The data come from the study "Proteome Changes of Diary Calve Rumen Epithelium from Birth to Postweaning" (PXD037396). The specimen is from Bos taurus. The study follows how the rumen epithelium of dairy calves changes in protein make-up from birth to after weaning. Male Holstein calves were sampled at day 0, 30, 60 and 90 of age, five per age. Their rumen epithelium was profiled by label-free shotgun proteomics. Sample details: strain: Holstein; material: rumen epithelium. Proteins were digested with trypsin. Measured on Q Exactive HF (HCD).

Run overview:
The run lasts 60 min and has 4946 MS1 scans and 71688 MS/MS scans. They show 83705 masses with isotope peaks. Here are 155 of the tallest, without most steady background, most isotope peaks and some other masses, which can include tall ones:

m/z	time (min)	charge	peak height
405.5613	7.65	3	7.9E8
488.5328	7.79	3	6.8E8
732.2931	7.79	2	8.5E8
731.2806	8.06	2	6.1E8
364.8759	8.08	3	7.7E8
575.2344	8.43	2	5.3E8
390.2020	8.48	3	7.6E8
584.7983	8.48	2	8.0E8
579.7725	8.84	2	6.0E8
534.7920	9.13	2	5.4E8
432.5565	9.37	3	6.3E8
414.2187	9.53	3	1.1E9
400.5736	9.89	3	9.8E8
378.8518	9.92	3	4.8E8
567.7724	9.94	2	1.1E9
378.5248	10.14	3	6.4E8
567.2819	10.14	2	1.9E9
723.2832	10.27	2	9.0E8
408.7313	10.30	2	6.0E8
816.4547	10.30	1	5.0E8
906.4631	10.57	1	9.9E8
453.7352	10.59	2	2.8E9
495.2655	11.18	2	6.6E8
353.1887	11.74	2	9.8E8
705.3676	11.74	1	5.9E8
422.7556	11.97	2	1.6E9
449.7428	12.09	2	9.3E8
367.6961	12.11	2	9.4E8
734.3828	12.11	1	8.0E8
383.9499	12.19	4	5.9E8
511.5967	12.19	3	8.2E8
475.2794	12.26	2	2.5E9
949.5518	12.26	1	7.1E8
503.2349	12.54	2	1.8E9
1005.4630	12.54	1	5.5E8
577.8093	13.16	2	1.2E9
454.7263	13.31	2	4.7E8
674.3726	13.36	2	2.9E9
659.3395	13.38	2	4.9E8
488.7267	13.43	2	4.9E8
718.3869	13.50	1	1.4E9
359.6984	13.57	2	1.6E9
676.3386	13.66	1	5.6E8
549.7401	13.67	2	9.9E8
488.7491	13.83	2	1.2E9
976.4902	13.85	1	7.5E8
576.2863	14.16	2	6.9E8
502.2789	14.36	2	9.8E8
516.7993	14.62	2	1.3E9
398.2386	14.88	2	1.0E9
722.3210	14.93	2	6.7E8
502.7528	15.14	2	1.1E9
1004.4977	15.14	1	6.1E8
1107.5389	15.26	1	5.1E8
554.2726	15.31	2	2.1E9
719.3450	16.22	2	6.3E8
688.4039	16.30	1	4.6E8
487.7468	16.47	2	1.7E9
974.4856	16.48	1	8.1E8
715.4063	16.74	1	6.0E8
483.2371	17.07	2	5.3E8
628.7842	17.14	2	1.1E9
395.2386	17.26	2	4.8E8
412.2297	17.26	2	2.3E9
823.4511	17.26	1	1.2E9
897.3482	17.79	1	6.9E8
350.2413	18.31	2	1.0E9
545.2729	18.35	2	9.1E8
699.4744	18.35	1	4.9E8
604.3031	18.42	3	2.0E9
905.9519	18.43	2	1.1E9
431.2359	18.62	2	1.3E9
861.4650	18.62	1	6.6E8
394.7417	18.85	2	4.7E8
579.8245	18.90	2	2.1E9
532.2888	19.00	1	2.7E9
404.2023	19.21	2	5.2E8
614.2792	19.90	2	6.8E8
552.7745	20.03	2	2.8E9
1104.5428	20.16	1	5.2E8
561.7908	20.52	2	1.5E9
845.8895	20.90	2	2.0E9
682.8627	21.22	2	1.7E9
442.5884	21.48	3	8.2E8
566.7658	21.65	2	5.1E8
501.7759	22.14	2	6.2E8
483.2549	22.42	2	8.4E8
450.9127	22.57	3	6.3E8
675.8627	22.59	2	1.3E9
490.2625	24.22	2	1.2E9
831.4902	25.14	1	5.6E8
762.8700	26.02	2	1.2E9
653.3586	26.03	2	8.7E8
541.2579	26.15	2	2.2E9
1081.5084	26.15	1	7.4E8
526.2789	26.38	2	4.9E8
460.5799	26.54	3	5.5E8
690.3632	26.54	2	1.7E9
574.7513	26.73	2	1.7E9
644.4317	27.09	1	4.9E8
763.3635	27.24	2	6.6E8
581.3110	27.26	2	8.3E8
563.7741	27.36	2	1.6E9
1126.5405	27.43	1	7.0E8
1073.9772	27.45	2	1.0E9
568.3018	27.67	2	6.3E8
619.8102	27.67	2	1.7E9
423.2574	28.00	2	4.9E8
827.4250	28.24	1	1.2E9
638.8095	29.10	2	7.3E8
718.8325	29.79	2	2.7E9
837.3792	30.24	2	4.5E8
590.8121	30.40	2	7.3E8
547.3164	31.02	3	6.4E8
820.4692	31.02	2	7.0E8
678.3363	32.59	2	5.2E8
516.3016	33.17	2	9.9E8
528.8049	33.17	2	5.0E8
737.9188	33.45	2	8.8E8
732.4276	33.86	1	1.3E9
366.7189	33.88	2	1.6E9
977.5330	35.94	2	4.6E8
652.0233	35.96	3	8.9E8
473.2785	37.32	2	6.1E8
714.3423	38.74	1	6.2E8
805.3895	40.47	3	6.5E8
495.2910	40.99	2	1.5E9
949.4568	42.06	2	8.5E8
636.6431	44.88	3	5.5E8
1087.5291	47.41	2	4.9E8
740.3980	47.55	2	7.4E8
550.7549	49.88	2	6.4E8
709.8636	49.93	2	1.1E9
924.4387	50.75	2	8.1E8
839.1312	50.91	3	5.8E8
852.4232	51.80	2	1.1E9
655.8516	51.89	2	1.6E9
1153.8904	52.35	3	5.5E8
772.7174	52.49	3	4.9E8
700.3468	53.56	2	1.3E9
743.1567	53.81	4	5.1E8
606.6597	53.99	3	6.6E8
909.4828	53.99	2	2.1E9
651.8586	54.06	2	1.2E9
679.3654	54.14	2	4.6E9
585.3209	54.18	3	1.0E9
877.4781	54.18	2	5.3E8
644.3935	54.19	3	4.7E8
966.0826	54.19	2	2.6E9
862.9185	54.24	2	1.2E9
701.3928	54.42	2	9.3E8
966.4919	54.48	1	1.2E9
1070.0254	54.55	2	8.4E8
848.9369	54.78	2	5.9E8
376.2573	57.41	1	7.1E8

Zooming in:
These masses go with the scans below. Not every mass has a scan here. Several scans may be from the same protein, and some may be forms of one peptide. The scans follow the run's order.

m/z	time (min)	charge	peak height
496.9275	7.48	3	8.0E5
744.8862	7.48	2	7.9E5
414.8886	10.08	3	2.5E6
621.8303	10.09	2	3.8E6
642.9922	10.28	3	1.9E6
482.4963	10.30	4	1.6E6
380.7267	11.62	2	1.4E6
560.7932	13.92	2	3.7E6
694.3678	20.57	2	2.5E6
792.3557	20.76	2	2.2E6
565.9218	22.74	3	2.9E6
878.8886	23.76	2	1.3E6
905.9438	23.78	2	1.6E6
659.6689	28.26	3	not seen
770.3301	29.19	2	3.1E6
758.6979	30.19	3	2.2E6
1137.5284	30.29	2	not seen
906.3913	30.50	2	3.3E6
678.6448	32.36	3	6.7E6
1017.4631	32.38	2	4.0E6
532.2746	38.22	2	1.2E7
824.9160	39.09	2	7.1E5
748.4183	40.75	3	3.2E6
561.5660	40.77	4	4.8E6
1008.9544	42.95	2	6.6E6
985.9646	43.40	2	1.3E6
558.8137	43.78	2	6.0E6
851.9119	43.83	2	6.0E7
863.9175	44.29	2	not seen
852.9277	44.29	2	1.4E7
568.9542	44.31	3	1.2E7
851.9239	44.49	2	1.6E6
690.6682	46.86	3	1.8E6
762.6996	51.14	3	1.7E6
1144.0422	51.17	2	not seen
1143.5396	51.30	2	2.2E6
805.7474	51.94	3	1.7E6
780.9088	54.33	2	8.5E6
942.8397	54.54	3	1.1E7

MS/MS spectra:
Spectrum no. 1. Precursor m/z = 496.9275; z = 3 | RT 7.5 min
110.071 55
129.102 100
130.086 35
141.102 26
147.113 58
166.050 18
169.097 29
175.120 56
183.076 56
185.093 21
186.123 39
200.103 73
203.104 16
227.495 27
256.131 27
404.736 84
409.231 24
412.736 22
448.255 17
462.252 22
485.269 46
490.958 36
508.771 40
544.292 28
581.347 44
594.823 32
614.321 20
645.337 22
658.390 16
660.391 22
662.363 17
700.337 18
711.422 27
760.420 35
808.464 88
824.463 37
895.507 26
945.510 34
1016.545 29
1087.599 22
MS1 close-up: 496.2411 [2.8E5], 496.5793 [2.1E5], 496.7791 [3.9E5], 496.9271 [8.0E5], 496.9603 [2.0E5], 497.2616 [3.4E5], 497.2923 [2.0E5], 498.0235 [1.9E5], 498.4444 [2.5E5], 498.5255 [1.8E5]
Annotation:
129.102,y1-H2O
130.086,y1-NH3
147.113,y1
183.076,b2-NH3
200.103,b2
508.771,y10++
544.292,y11++
594.823,y12++
645.337,y13++
760.420,y7
945.510,y9
1016.545,y10
Best hit: AQTTAAGQGKEEAVK [high]

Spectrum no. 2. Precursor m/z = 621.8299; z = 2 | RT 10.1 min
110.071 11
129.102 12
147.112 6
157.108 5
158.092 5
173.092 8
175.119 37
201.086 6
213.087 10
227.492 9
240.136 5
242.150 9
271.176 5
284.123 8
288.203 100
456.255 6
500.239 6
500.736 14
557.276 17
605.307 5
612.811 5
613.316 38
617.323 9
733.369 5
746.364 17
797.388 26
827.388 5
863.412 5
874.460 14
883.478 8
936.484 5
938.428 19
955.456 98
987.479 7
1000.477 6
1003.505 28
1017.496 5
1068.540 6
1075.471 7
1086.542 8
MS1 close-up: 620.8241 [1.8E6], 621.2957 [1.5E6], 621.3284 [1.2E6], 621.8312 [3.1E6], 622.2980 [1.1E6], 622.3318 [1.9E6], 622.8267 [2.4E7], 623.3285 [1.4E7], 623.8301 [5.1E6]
Annotation:
157.108,y1-H2O
158.092,y1-NH3
173.092,internal AE-CO
175.119,y1
201.086,internal AE
271.176,y2-NH3
288.203,y2
456.255,b4
500.239,y4-NH3
613.316,p-NH3++
938.428,b9-NH3
955.456,b9
987.479,y9
1068.540,b10
1086.542,y10
Best hit: RVAEQAANDLR [high]
Probably co-isolated: IQEKEEELAR/2 at m/z 622.83, with b2 242.150, y5 617.323, y6 746.364, y7 874.460, y8 1003.505

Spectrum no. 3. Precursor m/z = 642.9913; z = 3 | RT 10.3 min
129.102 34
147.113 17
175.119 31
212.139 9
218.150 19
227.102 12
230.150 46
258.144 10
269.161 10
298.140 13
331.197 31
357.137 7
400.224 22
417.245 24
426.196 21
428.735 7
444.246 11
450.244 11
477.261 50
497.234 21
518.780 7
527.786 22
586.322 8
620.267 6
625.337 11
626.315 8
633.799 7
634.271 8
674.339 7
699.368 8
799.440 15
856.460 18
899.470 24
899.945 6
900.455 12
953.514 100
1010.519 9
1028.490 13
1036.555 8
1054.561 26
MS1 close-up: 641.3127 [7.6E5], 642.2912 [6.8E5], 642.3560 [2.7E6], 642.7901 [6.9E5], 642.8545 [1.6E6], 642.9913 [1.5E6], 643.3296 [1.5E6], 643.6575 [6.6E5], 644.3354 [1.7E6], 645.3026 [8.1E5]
Annotation:
129.102,y1-H2O
147.113,y1
218.150,y2
444.246,y4
450.244,y8++
674.339,y6
699.368,b7
899.945,y17++
1010.519,y9-H2O
1028.490,b10
Best hit: KGAVVEDAEEPKTEPEAK [fairly high]

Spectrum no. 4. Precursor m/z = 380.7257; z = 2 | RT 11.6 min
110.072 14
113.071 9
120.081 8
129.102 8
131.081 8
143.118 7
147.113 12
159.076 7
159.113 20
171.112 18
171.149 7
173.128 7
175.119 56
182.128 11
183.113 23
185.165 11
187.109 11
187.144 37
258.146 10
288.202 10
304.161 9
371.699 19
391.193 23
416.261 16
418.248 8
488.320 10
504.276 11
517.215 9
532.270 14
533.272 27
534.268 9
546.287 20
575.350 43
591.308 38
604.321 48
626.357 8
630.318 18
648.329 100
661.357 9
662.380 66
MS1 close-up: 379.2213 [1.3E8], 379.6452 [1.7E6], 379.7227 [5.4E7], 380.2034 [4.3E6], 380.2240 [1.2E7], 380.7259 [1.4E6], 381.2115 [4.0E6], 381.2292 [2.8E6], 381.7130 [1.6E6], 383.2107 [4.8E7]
Annotation: none made
Best hit: no confident match

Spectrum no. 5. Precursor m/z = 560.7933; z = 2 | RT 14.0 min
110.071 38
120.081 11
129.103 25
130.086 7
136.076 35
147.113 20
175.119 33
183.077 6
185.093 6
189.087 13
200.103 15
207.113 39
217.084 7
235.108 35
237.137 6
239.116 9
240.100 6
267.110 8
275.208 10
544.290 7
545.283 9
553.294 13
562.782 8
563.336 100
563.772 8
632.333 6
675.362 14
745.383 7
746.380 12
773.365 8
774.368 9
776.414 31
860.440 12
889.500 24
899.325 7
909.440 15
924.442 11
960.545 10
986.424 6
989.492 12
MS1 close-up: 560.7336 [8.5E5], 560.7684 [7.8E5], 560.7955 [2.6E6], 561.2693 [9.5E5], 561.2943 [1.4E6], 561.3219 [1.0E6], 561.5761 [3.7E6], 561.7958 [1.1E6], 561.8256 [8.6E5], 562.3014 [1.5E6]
Annotation:
129.103,y1-H2O
130.086,y1-NH3
147.113,y1
275.208,y2
675.362,y6
776.414,y7
889.500,y8
960.545,y9
Best hit: C[Carbamidomethyl]ALTGDEVKK [fairly high]

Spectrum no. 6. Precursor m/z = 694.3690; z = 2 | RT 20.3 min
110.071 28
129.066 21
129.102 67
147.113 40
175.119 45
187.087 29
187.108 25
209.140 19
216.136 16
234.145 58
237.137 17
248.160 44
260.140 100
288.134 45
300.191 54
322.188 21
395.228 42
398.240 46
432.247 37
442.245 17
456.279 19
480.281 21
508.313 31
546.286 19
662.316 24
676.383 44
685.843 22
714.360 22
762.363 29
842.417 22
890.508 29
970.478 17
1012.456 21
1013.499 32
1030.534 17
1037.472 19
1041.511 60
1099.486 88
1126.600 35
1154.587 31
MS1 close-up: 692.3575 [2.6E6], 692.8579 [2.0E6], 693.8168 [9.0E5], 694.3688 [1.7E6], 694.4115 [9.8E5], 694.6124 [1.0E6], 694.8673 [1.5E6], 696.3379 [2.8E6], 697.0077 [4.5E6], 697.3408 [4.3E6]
Annotation:
129.102,y1-H2O
147.113,y1
216.136,y2-H2O
234.145,y2
456.279,b3
714.360,b5
842.417,b6
970.478,b7
1041.511,b8
1126.600,a9
1154.587,b9
Best hit: RLWEEQQAISK [high]
Probably co-isolated: TWSSYTDNPSTK/2 at m/z 693.81, with y2 248.160, b2 288.134, y4 432.247, y5 546.286, y7 762.363, y9 1012.456, y10 1099.486

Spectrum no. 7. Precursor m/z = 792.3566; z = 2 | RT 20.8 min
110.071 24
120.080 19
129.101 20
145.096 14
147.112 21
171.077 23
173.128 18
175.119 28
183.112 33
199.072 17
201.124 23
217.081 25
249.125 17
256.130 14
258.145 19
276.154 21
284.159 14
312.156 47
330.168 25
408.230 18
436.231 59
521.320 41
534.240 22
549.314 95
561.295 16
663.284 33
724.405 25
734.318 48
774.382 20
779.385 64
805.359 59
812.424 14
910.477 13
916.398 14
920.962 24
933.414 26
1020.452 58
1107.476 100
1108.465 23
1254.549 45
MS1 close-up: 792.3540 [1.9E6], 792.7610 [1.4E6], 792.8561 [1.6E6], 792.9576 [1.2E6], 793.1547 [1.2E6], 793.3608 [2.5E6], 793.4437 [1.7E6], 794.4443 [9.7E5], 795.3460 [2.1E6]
Annotation:
120.080,imm F
129.101,y1-H2O
147.112,y1
173.128,a2
183.112,b2-H2O
199.072,internal SE-H2O
201.124,b2
217.081,internal SE
258.145,y2-H2O
276.154,y2
312.156,b3-H2O
330.168,b3
534.240,y4
663.284,y5
734.318,y6
805.359,y7
916.398,y8-NH3
933.414,y8
1020.452,y9
1107.476,y10
1254.549,y11
Best hit: LSEFSSQAAEEEEK [high]

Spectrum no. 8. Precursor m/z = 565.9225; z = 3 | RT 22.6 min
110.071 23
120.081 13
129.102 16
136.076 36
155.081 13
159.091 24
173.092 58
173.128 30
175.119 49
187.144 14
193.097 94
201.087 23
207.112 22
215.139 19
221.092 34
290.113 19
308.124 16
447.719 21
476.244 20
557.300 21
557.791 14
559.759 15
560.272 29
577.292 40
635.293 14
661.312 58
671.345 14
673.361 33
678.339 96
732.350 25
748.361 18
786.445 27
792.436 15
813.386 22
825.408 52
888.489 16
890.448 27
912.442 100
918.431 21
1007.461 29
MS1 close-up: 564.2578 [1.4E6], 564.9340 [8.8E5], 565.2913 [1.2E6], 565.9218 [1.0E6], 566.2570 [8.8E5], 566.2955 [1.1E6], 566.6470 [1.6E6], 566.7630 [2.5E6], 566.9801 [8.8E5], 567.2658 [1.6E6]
Annotation:
110.071,imm H
136.076,imm Y
159.091,imm W
173.092,a2
175.119,y1
201.087,b2
559.759,y9-NH3++
813.386,y6
1007.461,y8
Best hit: AEC[Carbamidomethyl]SLQGHTTYWSR [fairly high]
Probably co-isolated: GYSFTTTAER/2 at m/z 566.76, with b2 221.092, b3 308.124, y4 476.244, y5 577.292, y6 678.339, y7 825.408, y8 912.442

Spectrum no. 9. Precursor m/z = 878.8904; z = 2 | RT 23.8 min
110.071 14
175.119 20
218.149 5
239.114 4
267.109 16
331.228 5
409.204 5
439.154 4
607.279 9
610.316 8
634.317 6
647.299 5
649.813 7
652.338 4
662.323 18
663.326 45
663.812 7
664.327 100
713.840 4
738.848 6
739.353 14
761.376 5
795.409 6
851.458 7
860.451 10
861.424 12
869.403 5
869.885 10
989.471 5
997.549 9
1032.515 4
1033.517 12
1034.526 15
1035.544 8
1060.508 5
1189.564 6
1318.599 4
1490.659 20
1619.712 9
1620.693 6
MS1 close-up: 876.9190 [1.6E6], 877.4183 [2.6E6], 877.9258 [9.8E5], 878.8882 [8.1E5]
Annotation:
110.071,imm H
175.119,y1
239.114,a2
267.109,b2
439.154,b4
761.376,y7
860.451,y8
869.885,p-H2O++
989.471,y9
1060.508,y10
1189.564,y11
1318.599,y12
1490.659,y14
1619.712,y15
Best hit: HEGDEEAEVELAESGR [high]

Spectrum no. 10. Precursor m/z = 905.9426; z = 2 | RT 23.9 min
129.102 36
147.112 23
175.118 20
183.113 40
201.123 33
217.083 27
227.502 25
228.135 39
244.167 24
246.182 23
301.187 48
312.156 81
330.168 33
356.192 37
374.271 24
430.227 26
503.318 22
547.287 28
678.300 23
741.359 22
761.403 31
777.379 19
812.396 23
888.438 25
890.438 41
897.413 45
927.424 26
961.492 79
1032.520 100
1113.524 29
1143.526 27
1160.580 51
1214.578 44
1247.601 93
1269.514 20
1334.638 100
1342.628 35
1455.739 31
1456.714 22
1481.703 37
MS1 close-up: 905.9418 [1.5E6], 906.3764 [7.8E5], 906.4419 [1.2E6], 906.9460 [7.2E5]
Against scan 7, the neutral mass is about 227.17 Da heavier. The peaks in common include that scan's b2, b3 and y1. Moved by the same mass: scan 7's y2 to 503.318 (y4 here), y4 to 761.403 (y6 here), y5 to 890.438 (y7 here), y6 to 961.492 (y8 here), y7 to 1032.520 (y9 here).
Annotation:
129.102,y1-H2O
147.112,y1
183.113,b2-H2O
201.123,b2
217.083,internal SE
246.182,y2
312.156,b3-H2O
330.168,b3
374.271,y3
503.318,y4
741.359,y13++
761.403,y6
890.438,y7
897.413,p-NH3++
961.492,y8
1032.520,y9
1160.580,y10
1247.601,y11
1334.638,y12
1481.703,y13
Best hit: LSEFSSQAAEEEEKVK [high]

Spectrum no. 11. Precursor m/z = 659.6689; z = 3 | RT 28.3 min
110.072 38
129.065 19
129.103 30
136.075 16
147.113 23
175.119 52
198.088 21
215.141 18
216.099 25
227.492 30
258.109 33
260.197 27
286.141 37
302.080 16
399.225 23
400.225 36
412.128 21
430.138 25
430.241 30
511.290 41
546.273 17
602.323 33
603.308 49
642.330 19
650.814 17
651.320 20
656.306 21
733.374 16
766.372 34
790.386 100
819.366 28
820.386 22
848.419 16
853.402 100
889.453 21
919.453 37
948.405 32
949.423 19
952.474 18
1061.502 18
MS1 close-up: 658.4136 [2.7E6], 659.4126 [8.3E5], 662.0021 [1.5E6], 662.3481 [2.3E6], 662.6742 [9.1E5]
Annotation:
136.075,imm Y
175.119,y1
511.290,b5
603.308,y5
766.372,y6
853.402,y7
952.474,y8
Best hit: KEPGVPASASTVSYGELER [fairly high]

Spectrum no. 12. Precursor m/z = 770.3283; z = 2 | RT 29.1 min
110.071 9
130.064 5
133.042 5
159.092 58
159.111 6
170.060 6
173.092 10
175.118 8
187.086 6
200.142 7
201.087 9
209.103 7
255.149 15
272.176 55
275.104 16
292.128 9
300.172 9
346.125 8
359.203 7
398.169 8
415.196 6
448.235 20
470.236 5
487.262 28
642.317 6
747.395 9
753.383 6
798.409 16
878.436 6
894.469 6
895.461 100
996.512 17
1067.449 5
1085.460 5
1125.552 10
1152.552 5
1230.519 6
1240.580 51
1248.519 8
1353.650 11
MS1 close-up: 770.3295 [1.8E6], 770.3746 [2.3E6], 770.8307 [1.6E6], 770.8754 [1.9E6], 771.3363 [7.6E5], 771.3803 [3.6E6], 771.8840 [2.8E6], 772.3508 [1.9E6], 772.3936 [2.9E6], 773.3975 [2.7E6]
Annotation:
110.071,imm H
133.042,imm C(cam)
159.092,imm W
173.092,a2
201.087,b2
292.128,y2
1067.449,b10-H2O
1085.460,b10
1230.519,b11-H2O
1248.519,b11
Best hit: AEC[Carbamidomethyl]SLQGHTTYWS [low]

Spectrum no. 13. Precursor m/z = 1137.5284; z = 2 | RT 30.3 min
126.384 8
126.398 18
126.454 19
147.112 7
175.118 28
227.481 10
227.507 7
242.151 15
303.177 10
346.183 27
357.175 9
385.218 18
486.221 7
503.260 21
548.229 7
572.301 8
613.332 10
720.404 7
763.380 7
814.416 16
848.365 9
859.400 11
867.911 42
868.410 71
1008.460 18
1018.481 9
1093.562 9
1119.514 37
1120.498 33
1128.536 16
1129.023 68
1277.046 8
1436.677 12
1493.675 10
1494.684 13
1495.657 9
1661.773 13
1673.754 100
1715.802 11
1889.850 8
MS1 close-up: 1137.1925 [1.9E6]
Annotation:
175.118,y1
303.177,y2
385.218,b3
613.332,b5
868.410,b8-H2O
1018.481,y8
1128.536,p-H2O++
1129.023,p-NH3++
1661.773,y14
1715.802,b15
1889.850,y16
Best hit: RLDVEGSELQEQMAEQQQR [fairly high]

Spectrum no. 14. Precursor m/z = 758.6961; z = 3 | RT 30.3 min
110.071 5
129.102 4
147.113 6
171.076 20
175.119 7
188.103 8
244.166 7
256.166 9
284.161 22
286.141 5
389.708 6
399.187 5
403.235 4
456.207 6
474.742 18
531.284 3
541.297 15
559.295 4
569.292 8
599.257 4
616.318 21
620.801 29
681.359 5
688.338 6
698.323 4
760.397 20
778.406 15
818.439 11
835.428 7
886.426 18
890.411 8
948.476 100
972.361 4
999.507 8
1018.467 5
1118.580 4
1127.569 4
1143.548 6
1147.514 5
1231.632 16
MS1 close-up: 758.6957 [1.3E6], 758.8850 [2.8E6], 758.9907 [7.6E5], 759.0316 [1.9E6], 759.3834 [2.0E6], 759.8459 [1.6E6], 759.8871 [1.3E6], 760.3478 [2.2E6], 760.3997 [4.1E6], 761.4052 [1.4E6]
Annotation:
175.119,y1
559.295,y4
688.338,y5
886.426,b8
890.411,y7
999.507,b9
1018.467,y8
1127.569,b10
1147.514,y9
Best hit: RLDVEGSELQEQMAEQQQR [fairly high]

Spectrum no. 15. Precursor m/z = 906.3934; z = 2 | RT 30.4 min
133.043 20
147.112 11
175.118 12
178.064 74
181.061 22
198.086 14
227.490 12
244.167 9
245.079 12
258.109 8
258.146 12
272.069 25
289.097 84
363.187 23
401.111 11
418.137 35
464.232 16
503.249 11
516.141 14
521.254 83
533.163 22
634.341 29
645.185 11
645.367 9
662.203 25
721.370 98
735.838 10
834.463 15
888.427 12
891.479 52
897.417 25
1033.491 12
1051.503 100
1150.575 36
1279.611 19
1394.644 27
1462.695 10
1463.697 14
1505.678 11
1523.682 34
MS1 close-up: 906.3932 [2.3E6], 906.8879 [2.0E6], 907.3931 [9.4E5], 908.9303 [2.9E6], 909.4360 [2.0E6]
Annotation:
133.043,a1
147.112,y1
258.109,internal QE
258.146,y2-H2O
272.069,b2-NH3
289.097,b2
363.187,y3
401.111,b3-NH3
418.137,b3
464.232,y4
503.249,y5-H2O
516.141,b4-NH3
521.254,y5
533.163,b4
634.341,y6
645.185,b5-NH3
662.203,b5
721.370,y7
834.463,y8
891.479,y9
1033.491,y10-H2O
1051.503,y10
1150.575,y11
1279.611,y12
1394.644,y13
1505.678,y14-H2O
1523.682,y14
Best hit: C[Carbamidomethyl]QEDEVC[Carbamidomethyl]GISIGTSEK [high]

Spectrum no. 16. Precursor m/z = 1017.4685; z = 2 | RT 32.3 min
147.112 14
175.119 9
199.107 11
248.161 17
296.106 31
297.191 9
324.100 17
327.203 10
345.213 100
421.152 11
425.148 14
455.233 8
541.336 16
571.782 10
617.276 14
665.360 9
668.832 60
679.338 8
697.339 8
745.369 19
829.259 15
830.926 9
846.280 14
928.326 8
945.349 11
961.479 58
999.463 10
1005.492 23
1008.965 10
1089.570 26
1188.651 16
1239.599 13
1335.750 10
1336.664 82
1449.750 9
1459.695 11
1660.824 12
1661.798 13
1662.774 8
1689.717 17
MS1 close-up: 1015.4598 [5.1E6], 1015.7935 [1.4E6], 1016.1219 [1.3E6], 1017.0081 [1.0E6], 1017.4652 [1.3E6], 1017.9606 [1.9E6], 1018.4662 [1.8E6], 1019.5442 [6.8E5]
Annotation:
147.112,y1
199.107,internal PT
248.161,y2
296.106,a2
324.100,b2
327.203,y3-H2O
345.213,y3
421.152,internal PC[Carbamidomethyl]Y
425.148,b3
541.336,y5
617.276,internal PC[Carbamidomethyl]YPV
829.259,b6-NH3
846.280,b6
928.326,b7-NH3
945.349,b7
961.479,y8
1089.570,y9
1188.651,y10
1449.750,y12
1689.717,b13
Best hit: C[Carbamidomethyl]YTC[Carbamidomethyl]NFVKPC[Carbamidomethyl]YPVPTK [high]

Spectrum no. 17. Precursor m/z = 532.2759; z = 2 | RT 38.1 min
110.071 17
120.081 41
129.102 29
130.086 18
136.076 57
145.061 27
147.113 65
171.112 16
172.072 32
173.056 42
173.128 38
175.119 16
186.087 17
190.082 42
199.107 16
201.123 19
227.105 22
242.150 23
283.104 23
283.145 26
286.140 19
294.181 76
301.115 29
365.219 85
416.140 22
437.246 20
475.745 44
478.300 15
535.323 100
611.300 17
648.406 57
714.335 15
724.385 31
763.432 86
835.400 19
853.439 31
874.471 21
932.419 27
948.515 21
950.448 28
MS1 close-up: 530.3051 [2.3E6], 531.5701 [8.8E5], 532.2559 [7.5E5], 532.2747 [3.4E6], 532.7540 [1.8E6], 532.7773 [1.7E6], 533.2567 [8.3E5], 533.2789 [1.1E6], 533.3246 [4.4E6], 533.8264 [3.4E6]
Annotation:
120.081,imm F
129.102,y1-H2O
130.086,y1-NH3
145.061,a2
147.113,y1
171.112,internal LG
173.056,b2
186.087,internal GQ
242.150,internal GIA
283.104,b3-H2O
286.140,internal DLG
294.181,y2
301.115,b3
365.219,y3
416.140,b4
437.246,y8-H2O++
478.300,y4
535.323,y5
648.406,y6
763.432,y7
874.471,y8-NH3
948.515,y9
Best hit: N[Deamidated]GQDLGIAFK [high]

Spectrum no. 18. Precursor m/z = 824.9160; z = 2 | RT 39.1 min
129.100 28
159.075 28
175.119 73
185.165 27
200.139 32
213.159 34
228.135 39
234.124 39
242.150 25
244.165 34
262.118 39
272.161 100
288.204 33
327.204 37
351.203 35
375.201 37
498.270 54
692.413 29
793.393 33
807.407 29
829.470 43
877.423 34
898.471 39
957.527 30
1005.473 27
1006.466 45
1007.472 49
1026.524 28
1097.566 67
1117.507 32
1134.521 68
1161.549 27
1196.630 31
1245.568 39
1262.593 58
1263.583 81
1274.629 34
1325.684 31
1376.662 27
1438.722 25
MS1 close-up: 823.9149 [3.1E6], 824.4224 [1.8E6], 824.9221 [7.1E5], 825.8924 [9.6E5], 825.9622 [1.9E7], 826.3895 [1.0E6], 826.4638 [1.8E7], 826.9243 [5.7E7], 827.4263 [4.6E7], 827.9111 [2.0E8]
Annotation:
175.119,y1
234.124,a2
262.118,b2
375.201,b3
1161.549,y11
1274.629,y12
Best hit: NFILDQTN[Deamidated]VSAAAQR [low]; NFILDQ[Deamidated]TNVSAAAQR [very low]
Positional isomers that this scan does not fully resolve.

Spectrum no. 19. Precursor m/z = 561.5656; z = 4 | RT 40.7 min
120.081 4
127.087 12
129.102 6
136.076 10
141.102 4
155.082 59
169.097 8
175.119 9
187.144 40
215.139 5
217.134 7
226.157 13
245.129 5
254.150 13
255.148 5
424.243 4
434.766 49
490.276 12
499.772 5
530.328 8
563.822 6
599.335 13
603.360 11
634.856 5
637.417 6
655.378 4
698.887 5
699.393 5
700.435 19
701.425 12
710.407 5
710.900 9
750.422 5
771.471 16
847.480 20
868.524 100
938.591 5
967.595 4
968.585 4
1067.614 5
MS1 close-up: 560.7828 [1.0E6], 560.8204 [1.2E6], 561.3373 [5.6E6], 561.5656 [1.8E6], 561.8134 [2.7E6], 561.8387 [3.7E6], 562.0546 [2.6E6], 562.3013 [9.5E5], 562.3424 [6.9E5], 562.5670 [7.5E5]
Annotation:
120.081,imm F
175.119,y1
255.148,y2-NH3
424.243,y7++
490.276,y4
563.822,b11++
599.335,b12++
603.360,y5
634.856,b13++
698.887,b14++
699.393,b14++ isotope
750.422,y6
847.480,y7
Best hit: KAPPRPGPVPEAAQPFLFAPR [fairly high]

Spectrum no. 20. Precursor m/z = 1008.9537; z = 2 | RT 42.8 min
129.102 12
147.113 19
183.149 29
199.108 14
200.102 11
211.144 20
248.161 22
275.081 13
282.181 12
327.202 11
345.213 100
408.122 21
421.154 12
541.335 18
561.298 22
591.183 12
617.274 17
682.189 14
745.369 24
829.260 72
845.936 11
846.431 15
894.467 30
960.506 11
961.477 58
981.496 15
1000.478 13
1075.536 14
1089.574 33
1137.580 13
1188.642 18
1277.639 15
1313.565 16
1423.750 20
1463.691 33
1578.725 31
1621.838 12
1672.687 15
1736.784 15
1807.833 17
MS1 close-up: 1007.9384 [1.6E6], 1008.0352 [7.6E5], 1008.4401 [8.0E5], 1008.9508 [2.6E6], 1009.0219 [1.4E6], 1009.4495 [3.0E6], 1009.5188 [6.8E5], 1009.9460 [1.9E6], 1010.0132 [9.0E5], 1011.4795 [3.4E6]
Against scan 16, the neutral mass is about 17.03 Da lighter. Recurring here: that scan's y1, y2, y3, y5, y8, y9 and y10. Shifted by that mass: scan 16's b3 to 408.122, b6 to 829.260, b13 to 1672.687.
Annotation:
129.102,y1-H2O
147.113,y1
199.108,internal PT
248.161,y2
275.081,internal C[Carbamidomethyl]N
327.202,y3-H2O
345.213,y3
408.122,b3
421.154,internal PC[Carbamidomethyl]Y
541.335,y5
617.274,internal PC[Carbamidomethyl]YPV
682.189,b5
829.260,b6
961.477,y8
1089.574,y9
1188.642,y10
1672.687,b13
Best hit: C[Pyro-carbamidomethyl]YTC[Carbamidomethyl]NFVKPC[Carbamidomethyl]YPVPTK [medium]

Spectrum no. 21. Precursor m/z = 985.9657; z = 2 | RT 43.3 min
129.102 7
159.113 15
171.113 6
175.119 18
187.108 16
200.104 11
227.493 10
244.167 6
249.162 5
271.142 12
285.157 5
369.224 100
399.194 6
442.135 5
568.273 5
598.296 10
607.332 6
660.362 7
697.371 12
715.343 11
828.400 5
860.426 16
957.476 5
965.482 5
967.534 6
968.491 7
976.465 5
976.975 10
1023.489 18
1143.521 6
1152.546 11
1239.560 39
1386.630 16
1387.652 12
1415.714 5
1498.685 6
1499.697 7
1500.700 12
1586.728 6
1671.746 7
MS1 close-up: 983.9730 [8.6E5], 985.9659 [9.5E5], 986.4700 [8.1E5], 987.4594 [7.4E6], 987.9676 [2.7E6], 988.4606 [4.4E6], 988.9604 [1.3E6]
Annotation:
159.113,a2
171.113,internal LG
175.119,y1
187.108,b2
285.157,internal LGN
369.224,y3
568.273,b6-NH3
598.296,y5
697.371,y6
715.343,b7-NH3
860.426,y7
976.975,p-H2O++
1023.489,y8
1152.546,y9
1239.560,y10
1386.630,y11
1671.746,y14
Best hit: SVLGNNFSEYYVNDPPR [high]

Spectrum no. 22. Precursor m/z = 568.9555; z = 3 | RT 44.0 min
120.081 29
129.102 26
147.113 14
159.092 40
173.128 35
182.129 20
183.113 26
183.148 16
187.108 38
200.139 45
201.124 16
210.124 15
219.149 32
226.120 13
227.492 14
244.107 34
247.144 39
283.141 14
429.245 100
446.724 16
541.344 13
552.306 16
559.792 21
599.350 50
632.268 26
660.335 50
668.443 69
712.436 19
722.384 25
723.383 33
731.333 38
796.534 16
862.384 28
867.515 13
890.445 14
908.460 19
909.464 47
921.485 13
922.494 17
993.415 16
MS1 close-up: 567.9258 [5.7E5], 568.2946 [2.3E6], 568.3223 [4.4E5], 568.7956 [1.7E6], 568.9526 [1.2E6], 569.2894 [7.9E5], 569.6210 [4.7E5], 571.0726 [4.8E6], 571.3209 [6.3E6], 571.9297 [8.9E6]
Annotation:
129.102,y1-H2O
147.113,y1
187.108,y2-NH3
226.120,b2-H2O
283.141,internal PGAG
429.245,y5
599.350,y7
632.268,b5
712.436,y8
731.333,b6
862.384,b7
993.415,b8
Best hit: KDC[Carbamidomethyl]EVVMMIGLPGAGK [fairly high]

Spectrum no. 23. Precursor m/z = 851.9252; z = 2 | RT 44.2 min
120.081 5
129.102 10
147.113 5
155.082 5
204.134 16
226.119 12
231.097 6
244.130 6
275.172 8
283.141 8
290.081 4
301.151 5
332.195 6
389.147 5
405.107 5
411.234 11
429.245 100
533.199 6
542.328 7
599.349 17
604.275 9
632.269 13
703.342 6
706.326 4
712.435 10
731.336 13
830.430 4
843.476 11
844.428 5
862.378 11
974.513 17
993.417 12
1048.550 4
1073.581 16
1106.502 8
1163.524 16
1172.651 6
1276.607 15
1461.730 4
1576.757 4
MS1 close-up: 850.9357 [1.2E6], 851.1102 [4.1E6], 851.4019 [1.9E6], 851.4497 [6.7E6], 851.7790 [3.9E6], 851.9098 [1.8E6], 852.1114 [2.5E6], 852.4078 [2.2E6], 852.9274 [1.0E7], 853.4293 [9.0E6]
Annotation: none made
Best hit: no confident match

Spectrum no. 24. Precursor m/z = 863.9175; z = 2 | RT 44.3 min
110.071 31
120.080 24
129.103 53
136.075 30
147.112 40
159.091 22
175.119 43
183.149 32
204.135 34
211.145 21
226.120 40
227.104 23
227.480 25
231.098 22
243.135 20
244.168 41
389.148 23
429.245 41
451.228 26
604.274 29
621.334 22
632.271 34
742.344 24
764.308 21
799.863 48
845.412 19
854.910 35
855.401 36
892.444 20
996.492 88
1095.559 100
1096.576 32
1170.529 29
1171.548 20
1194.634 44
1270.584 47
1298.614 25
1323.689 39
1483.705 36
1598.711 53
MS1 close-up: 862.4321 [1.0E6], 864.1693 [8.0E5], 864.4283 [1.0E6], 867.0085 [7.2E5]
Annotation: none made
Best hit: unassigned

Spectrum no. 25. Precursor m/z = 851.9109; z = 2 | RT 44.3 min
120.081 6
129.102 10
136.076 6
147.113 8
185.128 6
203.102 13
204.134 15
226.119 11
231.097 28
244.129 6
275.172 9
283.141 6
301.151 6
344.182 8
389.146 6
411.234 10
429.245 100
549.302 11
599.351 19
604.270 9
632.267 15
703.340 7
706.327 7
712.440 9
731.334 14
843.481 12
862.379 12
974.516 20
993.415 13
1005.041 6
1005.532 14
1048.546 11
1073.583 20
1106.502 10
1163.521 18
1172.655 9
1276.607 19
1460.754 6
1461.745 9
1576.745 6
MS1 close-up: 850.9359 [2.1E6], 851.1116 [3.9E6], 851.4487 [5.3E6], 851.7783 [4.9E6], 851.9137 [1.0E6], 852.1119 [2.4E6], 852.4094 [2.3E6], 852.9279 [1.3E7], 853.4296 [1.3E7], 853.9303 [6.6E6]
Annotation:
129.102,y1-H2O
147.113,y1
204.134,y2
226.119,b2-H2O
244.129,b2
275.172,y3
283.141,internal PGAG
429.245,y5
599.351,y7
706.327,b13-NH3++
712.440,y8
843.481,y9
Best hit: KDC[Carbamidomethyl]E[Dehydrated]VVM[Oxidation]MIGLPGAGK [low]; KD[Dehydrated]C[Carbamidomethyl]EVVM[Oxidation]MIGLPGAGK [very low]
Positional isomers that this scan does not fully resolve.

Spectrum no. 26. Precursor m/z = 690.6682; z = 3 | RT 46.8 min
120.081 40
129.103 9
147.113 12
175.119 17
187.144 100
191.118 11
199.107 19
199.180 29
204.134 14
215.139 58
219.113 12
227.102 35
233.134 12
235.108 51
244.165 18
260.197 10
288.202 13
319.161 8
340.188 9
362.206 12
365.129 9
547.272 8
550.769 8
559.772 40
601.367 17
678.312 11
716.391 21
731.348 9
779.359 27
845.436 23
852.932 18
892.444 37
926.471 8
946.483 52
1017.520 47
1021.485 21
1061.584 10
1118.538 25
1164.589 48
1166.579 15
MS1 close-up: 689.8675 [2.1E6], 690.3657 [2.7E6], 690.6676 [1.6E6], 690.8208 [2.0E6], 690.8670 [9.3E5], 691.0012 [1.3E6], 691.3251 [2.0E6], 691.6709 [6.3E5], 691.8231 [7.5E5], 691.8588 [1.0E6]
Annotation: none made
Best hit: unknown
Seems to contain ions of: TLFATEDALEIR/2 at m/z 689.87, with y1 175.119, b2 215.139, y2 288.202, b3 362.206, y5 601.367, y6 716.391, y7 845.436, y8 946.483, y9 1017.520, y10 1164.589

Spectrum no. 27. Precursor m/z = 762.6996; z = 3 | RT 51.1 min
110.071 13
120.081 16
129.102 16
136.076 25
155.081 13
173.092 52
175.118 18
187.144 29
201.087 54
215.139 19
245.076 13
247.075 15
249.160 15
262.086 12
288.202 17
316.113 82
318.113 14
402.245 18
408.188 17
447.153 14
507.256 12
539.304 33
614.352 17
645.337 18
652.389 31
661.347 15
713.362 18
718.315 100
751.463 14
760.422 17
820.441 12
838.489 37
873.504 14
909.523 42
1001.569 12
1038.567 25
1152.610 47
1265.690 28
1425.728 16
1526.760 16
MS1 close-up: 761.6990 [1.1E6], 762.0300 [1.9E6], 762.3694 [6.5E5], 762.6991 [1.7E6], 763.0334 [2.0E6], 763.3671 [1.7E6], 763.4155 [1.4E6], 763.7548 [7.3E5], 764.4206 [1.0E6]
Annotation:
110.071,imm H
173.092,a2
175.118,y1
187.144,internal LT-CO
201.087,b2
215.139,internal LT
245.076,internal ED
247.075,internal DM
262.086,internal TC[Carbamidomethyl]
288.202,y2
316.113,b3
318.113,internal DMA
402.245,y3
447.153,b4
539.304,y4
652.389,y5
713.362,y12++
751.463,y6
838.489,y7
909.523,y8
1038.567,y9
1152.610,y10
1265.690,y11
1425.728,y12
1526.760,y13
Best hit: AEDMAELTC[Carbamidomethyl]LNEASVLHNLR [high]

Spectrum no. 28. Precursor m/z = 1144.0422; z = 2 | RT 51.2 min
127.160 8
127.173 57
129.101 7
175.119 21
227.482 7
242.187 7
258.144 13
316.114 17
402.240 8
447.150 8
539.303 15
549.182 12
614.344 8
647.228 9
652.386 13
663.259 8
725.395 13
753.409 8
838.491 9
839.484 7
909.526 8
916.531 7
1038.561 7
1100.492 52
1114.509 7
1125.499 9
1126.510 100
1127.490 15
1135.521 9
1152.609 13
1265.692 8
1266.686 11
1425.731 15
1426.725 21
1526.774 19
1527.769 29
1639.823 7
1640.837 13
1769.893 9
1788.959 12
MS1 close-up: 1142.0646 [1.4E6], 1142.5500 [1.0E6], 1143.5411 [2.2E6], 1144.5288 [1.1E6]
Annotation:
175.119,y1
258.144,internal ASV
316.114,b3
402.240,y3
447.150,b4
539.303,y4
647.228,b6
652.386,y5
838.491,y7
909.526,y8
1038.561,y9
1152.609,y10
1265.692,y11
1266.686,y11 isotope
1425.731,y12
1426.725,y12 isotope
1526.774,y13
1527.769,y13 isotope
Best hit: AEDMAELTC[Carbamidomethyl]LNEASVLHNLR isolated at M+1 [very low]

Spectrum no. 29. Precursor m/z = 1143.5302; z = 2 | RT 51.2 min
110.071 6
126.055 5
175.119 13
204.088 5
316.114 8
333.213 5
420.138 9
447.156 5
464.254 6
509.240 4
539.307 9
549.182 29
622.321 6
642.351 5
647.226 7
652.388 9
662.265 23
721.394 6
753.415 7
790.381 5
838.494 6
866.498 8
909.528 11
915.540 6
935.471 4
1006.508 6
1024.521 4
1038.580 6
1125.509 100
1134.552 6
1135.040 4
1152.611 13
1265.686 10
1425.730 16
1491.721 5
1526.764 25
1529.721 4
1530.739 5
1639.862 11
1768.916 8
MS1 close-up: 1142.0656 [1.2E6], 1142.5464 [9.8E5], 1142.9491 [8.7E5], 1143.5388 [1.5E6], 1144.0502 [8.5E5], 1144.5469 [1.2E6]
Same neutral mass as scan 27, in a different charge state and at about the same time. The peaks in common include scan 27's y5, y7, y8, y9, y10, y11, y12 and y13.
Annotation:
110.071,imm H
175.119,y1
316.114,b3
447.156,b4
539.307,y4
647.226,b6
652.388,y5
838.494,y7
909.528,y8
1038.580,y9
1134.552,p-H2O++
1135.040,p-NH3++
1152.611,y10
1265.686,y11
1425.730,y12
1526.764,y13
1639.862,y14
1768.916,y15
Best hit: AEDMAELTC[Carbamidomethyl]LNEASVLHNLR [fairly high]

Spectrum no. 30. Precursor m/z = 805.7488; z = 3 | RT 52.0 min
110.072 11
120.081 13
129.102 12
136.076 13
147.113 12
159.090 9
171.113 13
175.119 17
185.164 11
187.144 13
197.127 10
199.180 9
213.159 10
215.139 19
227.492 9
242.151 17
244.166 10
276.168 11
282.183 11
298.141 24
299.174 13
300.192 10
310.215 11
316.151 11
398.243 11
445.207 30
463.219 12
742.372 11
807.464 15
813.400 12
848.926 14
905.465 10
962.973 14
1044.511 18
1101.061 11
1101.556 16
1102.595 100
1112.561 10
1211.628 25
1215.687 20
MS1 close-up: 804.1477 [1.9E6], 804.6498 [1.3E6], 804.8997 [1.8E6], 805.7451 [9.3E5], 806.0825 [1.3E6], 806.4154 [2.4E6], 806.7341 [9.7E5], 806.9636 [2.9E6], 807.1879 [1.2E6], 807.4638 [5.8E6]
Annotation: none made
Best hit: no peptide assigned

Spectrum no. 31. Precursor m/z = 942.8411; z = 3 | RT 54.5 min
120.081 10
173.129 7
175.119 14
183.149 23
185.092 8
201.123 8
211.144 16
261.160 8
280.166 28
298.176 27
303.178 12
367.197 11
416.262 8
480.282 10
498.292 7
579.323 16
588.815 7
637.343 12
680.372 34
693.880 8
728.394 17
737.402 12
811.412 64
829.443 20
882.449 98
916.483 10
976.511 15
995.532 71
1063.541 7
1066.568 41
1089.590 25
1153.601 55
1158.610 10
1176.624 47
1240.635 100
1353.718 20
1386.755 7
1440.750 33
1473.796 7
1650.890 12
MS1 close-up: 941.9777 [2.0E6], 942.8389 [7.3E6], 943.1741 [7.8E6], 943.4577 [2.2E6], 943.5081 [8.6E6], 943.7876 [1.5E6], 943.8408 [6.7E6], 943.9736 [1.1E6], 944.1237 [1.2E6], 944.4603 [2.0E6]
Annotation:
120.081,imm F
173.129,internal LS-CO
175.119,y1
183.149,internal PL-CO
185.092,internal SP
201.123,internal LS
211.144,internal PL
261.160,internal IF
280.166,internal LSP-H2O
298.176,internal LSP
303.178,y3
416.262,y4
498.292,internal PLSIS
579.323,y5
588.815,b10++
637.343,b11++
680.372,y6
693.880,b12++
728.394,b13-H2O++
737.402,b13++
811.412,y7
829.443,b7
882.449,y8
916.483,b17++
976.511,b8
995.532,y9
1066.568,y10
1089.590,b9
1153.601,y11
1158.610,b10-H2O
1176.624,b10
1240.635,y12
1353.718,y13
1386.755,b12
1440.750,y14
1473.796,b13
1650.890,y16
Best hit: KSEKENIFLSPLSISSALAMTYLGAR [medium]

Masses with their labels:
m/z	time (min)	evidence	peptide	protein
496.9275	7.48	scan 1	AQTTAAGQGKEEAVK	MYH14
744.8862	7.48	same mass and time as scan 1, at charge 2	AQTTAAGQGKEEAVK	MYH14
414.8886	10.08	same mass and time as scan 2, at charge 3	RVAEQAANDLR	MYH14
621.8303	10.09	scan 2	RVAEQAANDLR	MYH14
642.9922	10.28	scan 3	KGAVVEDAEEPKTEPEAK	APEX1
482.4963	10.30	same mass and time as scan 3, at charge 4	KGAVVEDAEEPKTEPEAK	APEX1
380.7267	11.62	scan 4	unassigned	-
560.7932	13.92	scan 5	C[Carbamidomethyl]ALTGDEVKK	a variant or close relative of RPS4
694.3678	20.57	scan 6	RLWEEQQAISK	PRKCSH
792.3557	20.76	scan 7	LSEFSSQAAEEEEK	MYH14
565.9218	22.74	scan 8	AEC[Carbamidomethyl]SLQGHTTYWSR	LY6G6E
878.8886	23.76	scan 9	HEGDEEAEVELAESGR	MYH14
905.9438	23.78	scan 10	LSEFSSQAAEEEEKVK	MYH14
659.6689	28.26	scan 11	KEPGVPASASTVSYGELER	MYH14
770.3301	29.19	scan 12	AEC[Carbamidomethyl]SLQGHTTYWS (uncertain)	LY6G6E, if the peptide is right
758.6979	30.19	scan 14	RLDVEGSELQEQMAEQQQR	MYH14
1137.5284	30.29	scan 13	RLDVEGSELQEQMAEQQQR	MYH14
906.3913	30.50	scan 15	C[Carbamidomethyl]QEDEVC[Carbamidomethyl]GISIGTSEK	LY6G6E
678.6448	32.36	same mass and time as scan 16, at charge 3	C[Carbamidomethyl]YTC[Carbamidomethyl]NFVKPC[Carbamidomethyl]YPVPTK	LY6G6E
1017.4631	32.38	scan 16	C[Carbamidomethyl]YTC[Carbamidomethyl]NFVKPC[Carbamidomethyl]YPVPTK	LY6G6E
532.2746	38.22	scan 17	N[Deamidated]GQDLGIAFK	HNRNPU
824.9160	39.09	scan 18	NFILDQTN[Deamidated]VSAAAQR (only a guess)	HNRNPU, if the peptide is right
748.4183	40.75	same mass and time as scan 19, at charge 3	KAPPRPGPVPEAAQPFLFAPR	MYH14
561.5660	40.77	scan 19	KAPPRPGPVPEAAQPFLFAPR	MYH14
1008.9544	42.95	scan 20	C[Pyro-carbamidomethyl]YTC[Carbamidomethyl]NFVKPC[Carbamidomethyl]YPVPTK (uncertain)	LY6G6E, if the peptide is right
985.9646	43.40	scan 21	SVLGNNFSEYYVNDPPR	GCHFR
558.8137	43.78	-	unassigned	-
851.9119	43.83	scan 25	KDC[Carbamidomethyl]E[Dehydrated]VVM[Oxidation]MIGLPGAGK (only a guess)	HNRNPU, if the peptide is right
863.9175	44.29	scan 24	unassigned	-
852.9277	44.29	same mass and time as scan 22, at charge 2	KDC[Carbamidomethyl]EVVMMIGLPGAGK	HNRNPU
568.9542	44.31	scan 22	KDC[Carbamidomethyl]EVVMMIGLPGAGK	HNRNPU
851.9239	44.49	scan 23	unassigned	-
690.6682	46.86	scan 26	unassigned	-
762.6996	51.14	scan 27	AEDMAELTC[Carbamidomethyl]LNEASVLHNLR	MYH14
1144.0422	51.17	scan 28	AEDMAELTC[Carbamidomethyl]LNEASVLHNLR isolated at M+1 (only a guess)	MYH14, if the peptide is right
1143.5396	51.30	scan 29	AEDMAELTC[Carbamidomethyl]LNEASVLHNLR	MYH14
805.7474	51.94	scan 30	unassigned	-
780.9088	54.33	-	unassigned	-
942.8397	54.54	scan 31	KSEKENIFLSPLSISSALAMTYLGAR (uncertain)	-

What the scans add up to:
- Scans 1, 2, 7, 9, 10, 11, 13, 14, 19, 27 and 29: 9 peptides of Myosin heavy chain 14 (MYH14, A0AAA9S4Q7). These scans cover residues 98-118, 159-174, 194-213, 313-331, 1120-1135, 1171-1189, 1647-1657 and 1743-1757 of its 2093 residues. Scan 28 may belong here too.
- Scans 8, 15 and 16: 3 peptides of Lymphocyte antigen 6 complex locus G6E (LY6G6E, A2VDW0). These scans cover residues 30-61 and 74-87 of its 158 residues. Scans 12 and 20 may belong here too.
- Scans 17 and 22: 2 peptides of Heterogeneous nuclear ribonucleoprotein U (HNRNPU, A2VDN7). These scans cover residues 424-433 and 495-510 of its 825 residues. Scans 18 and 25 may belong here too.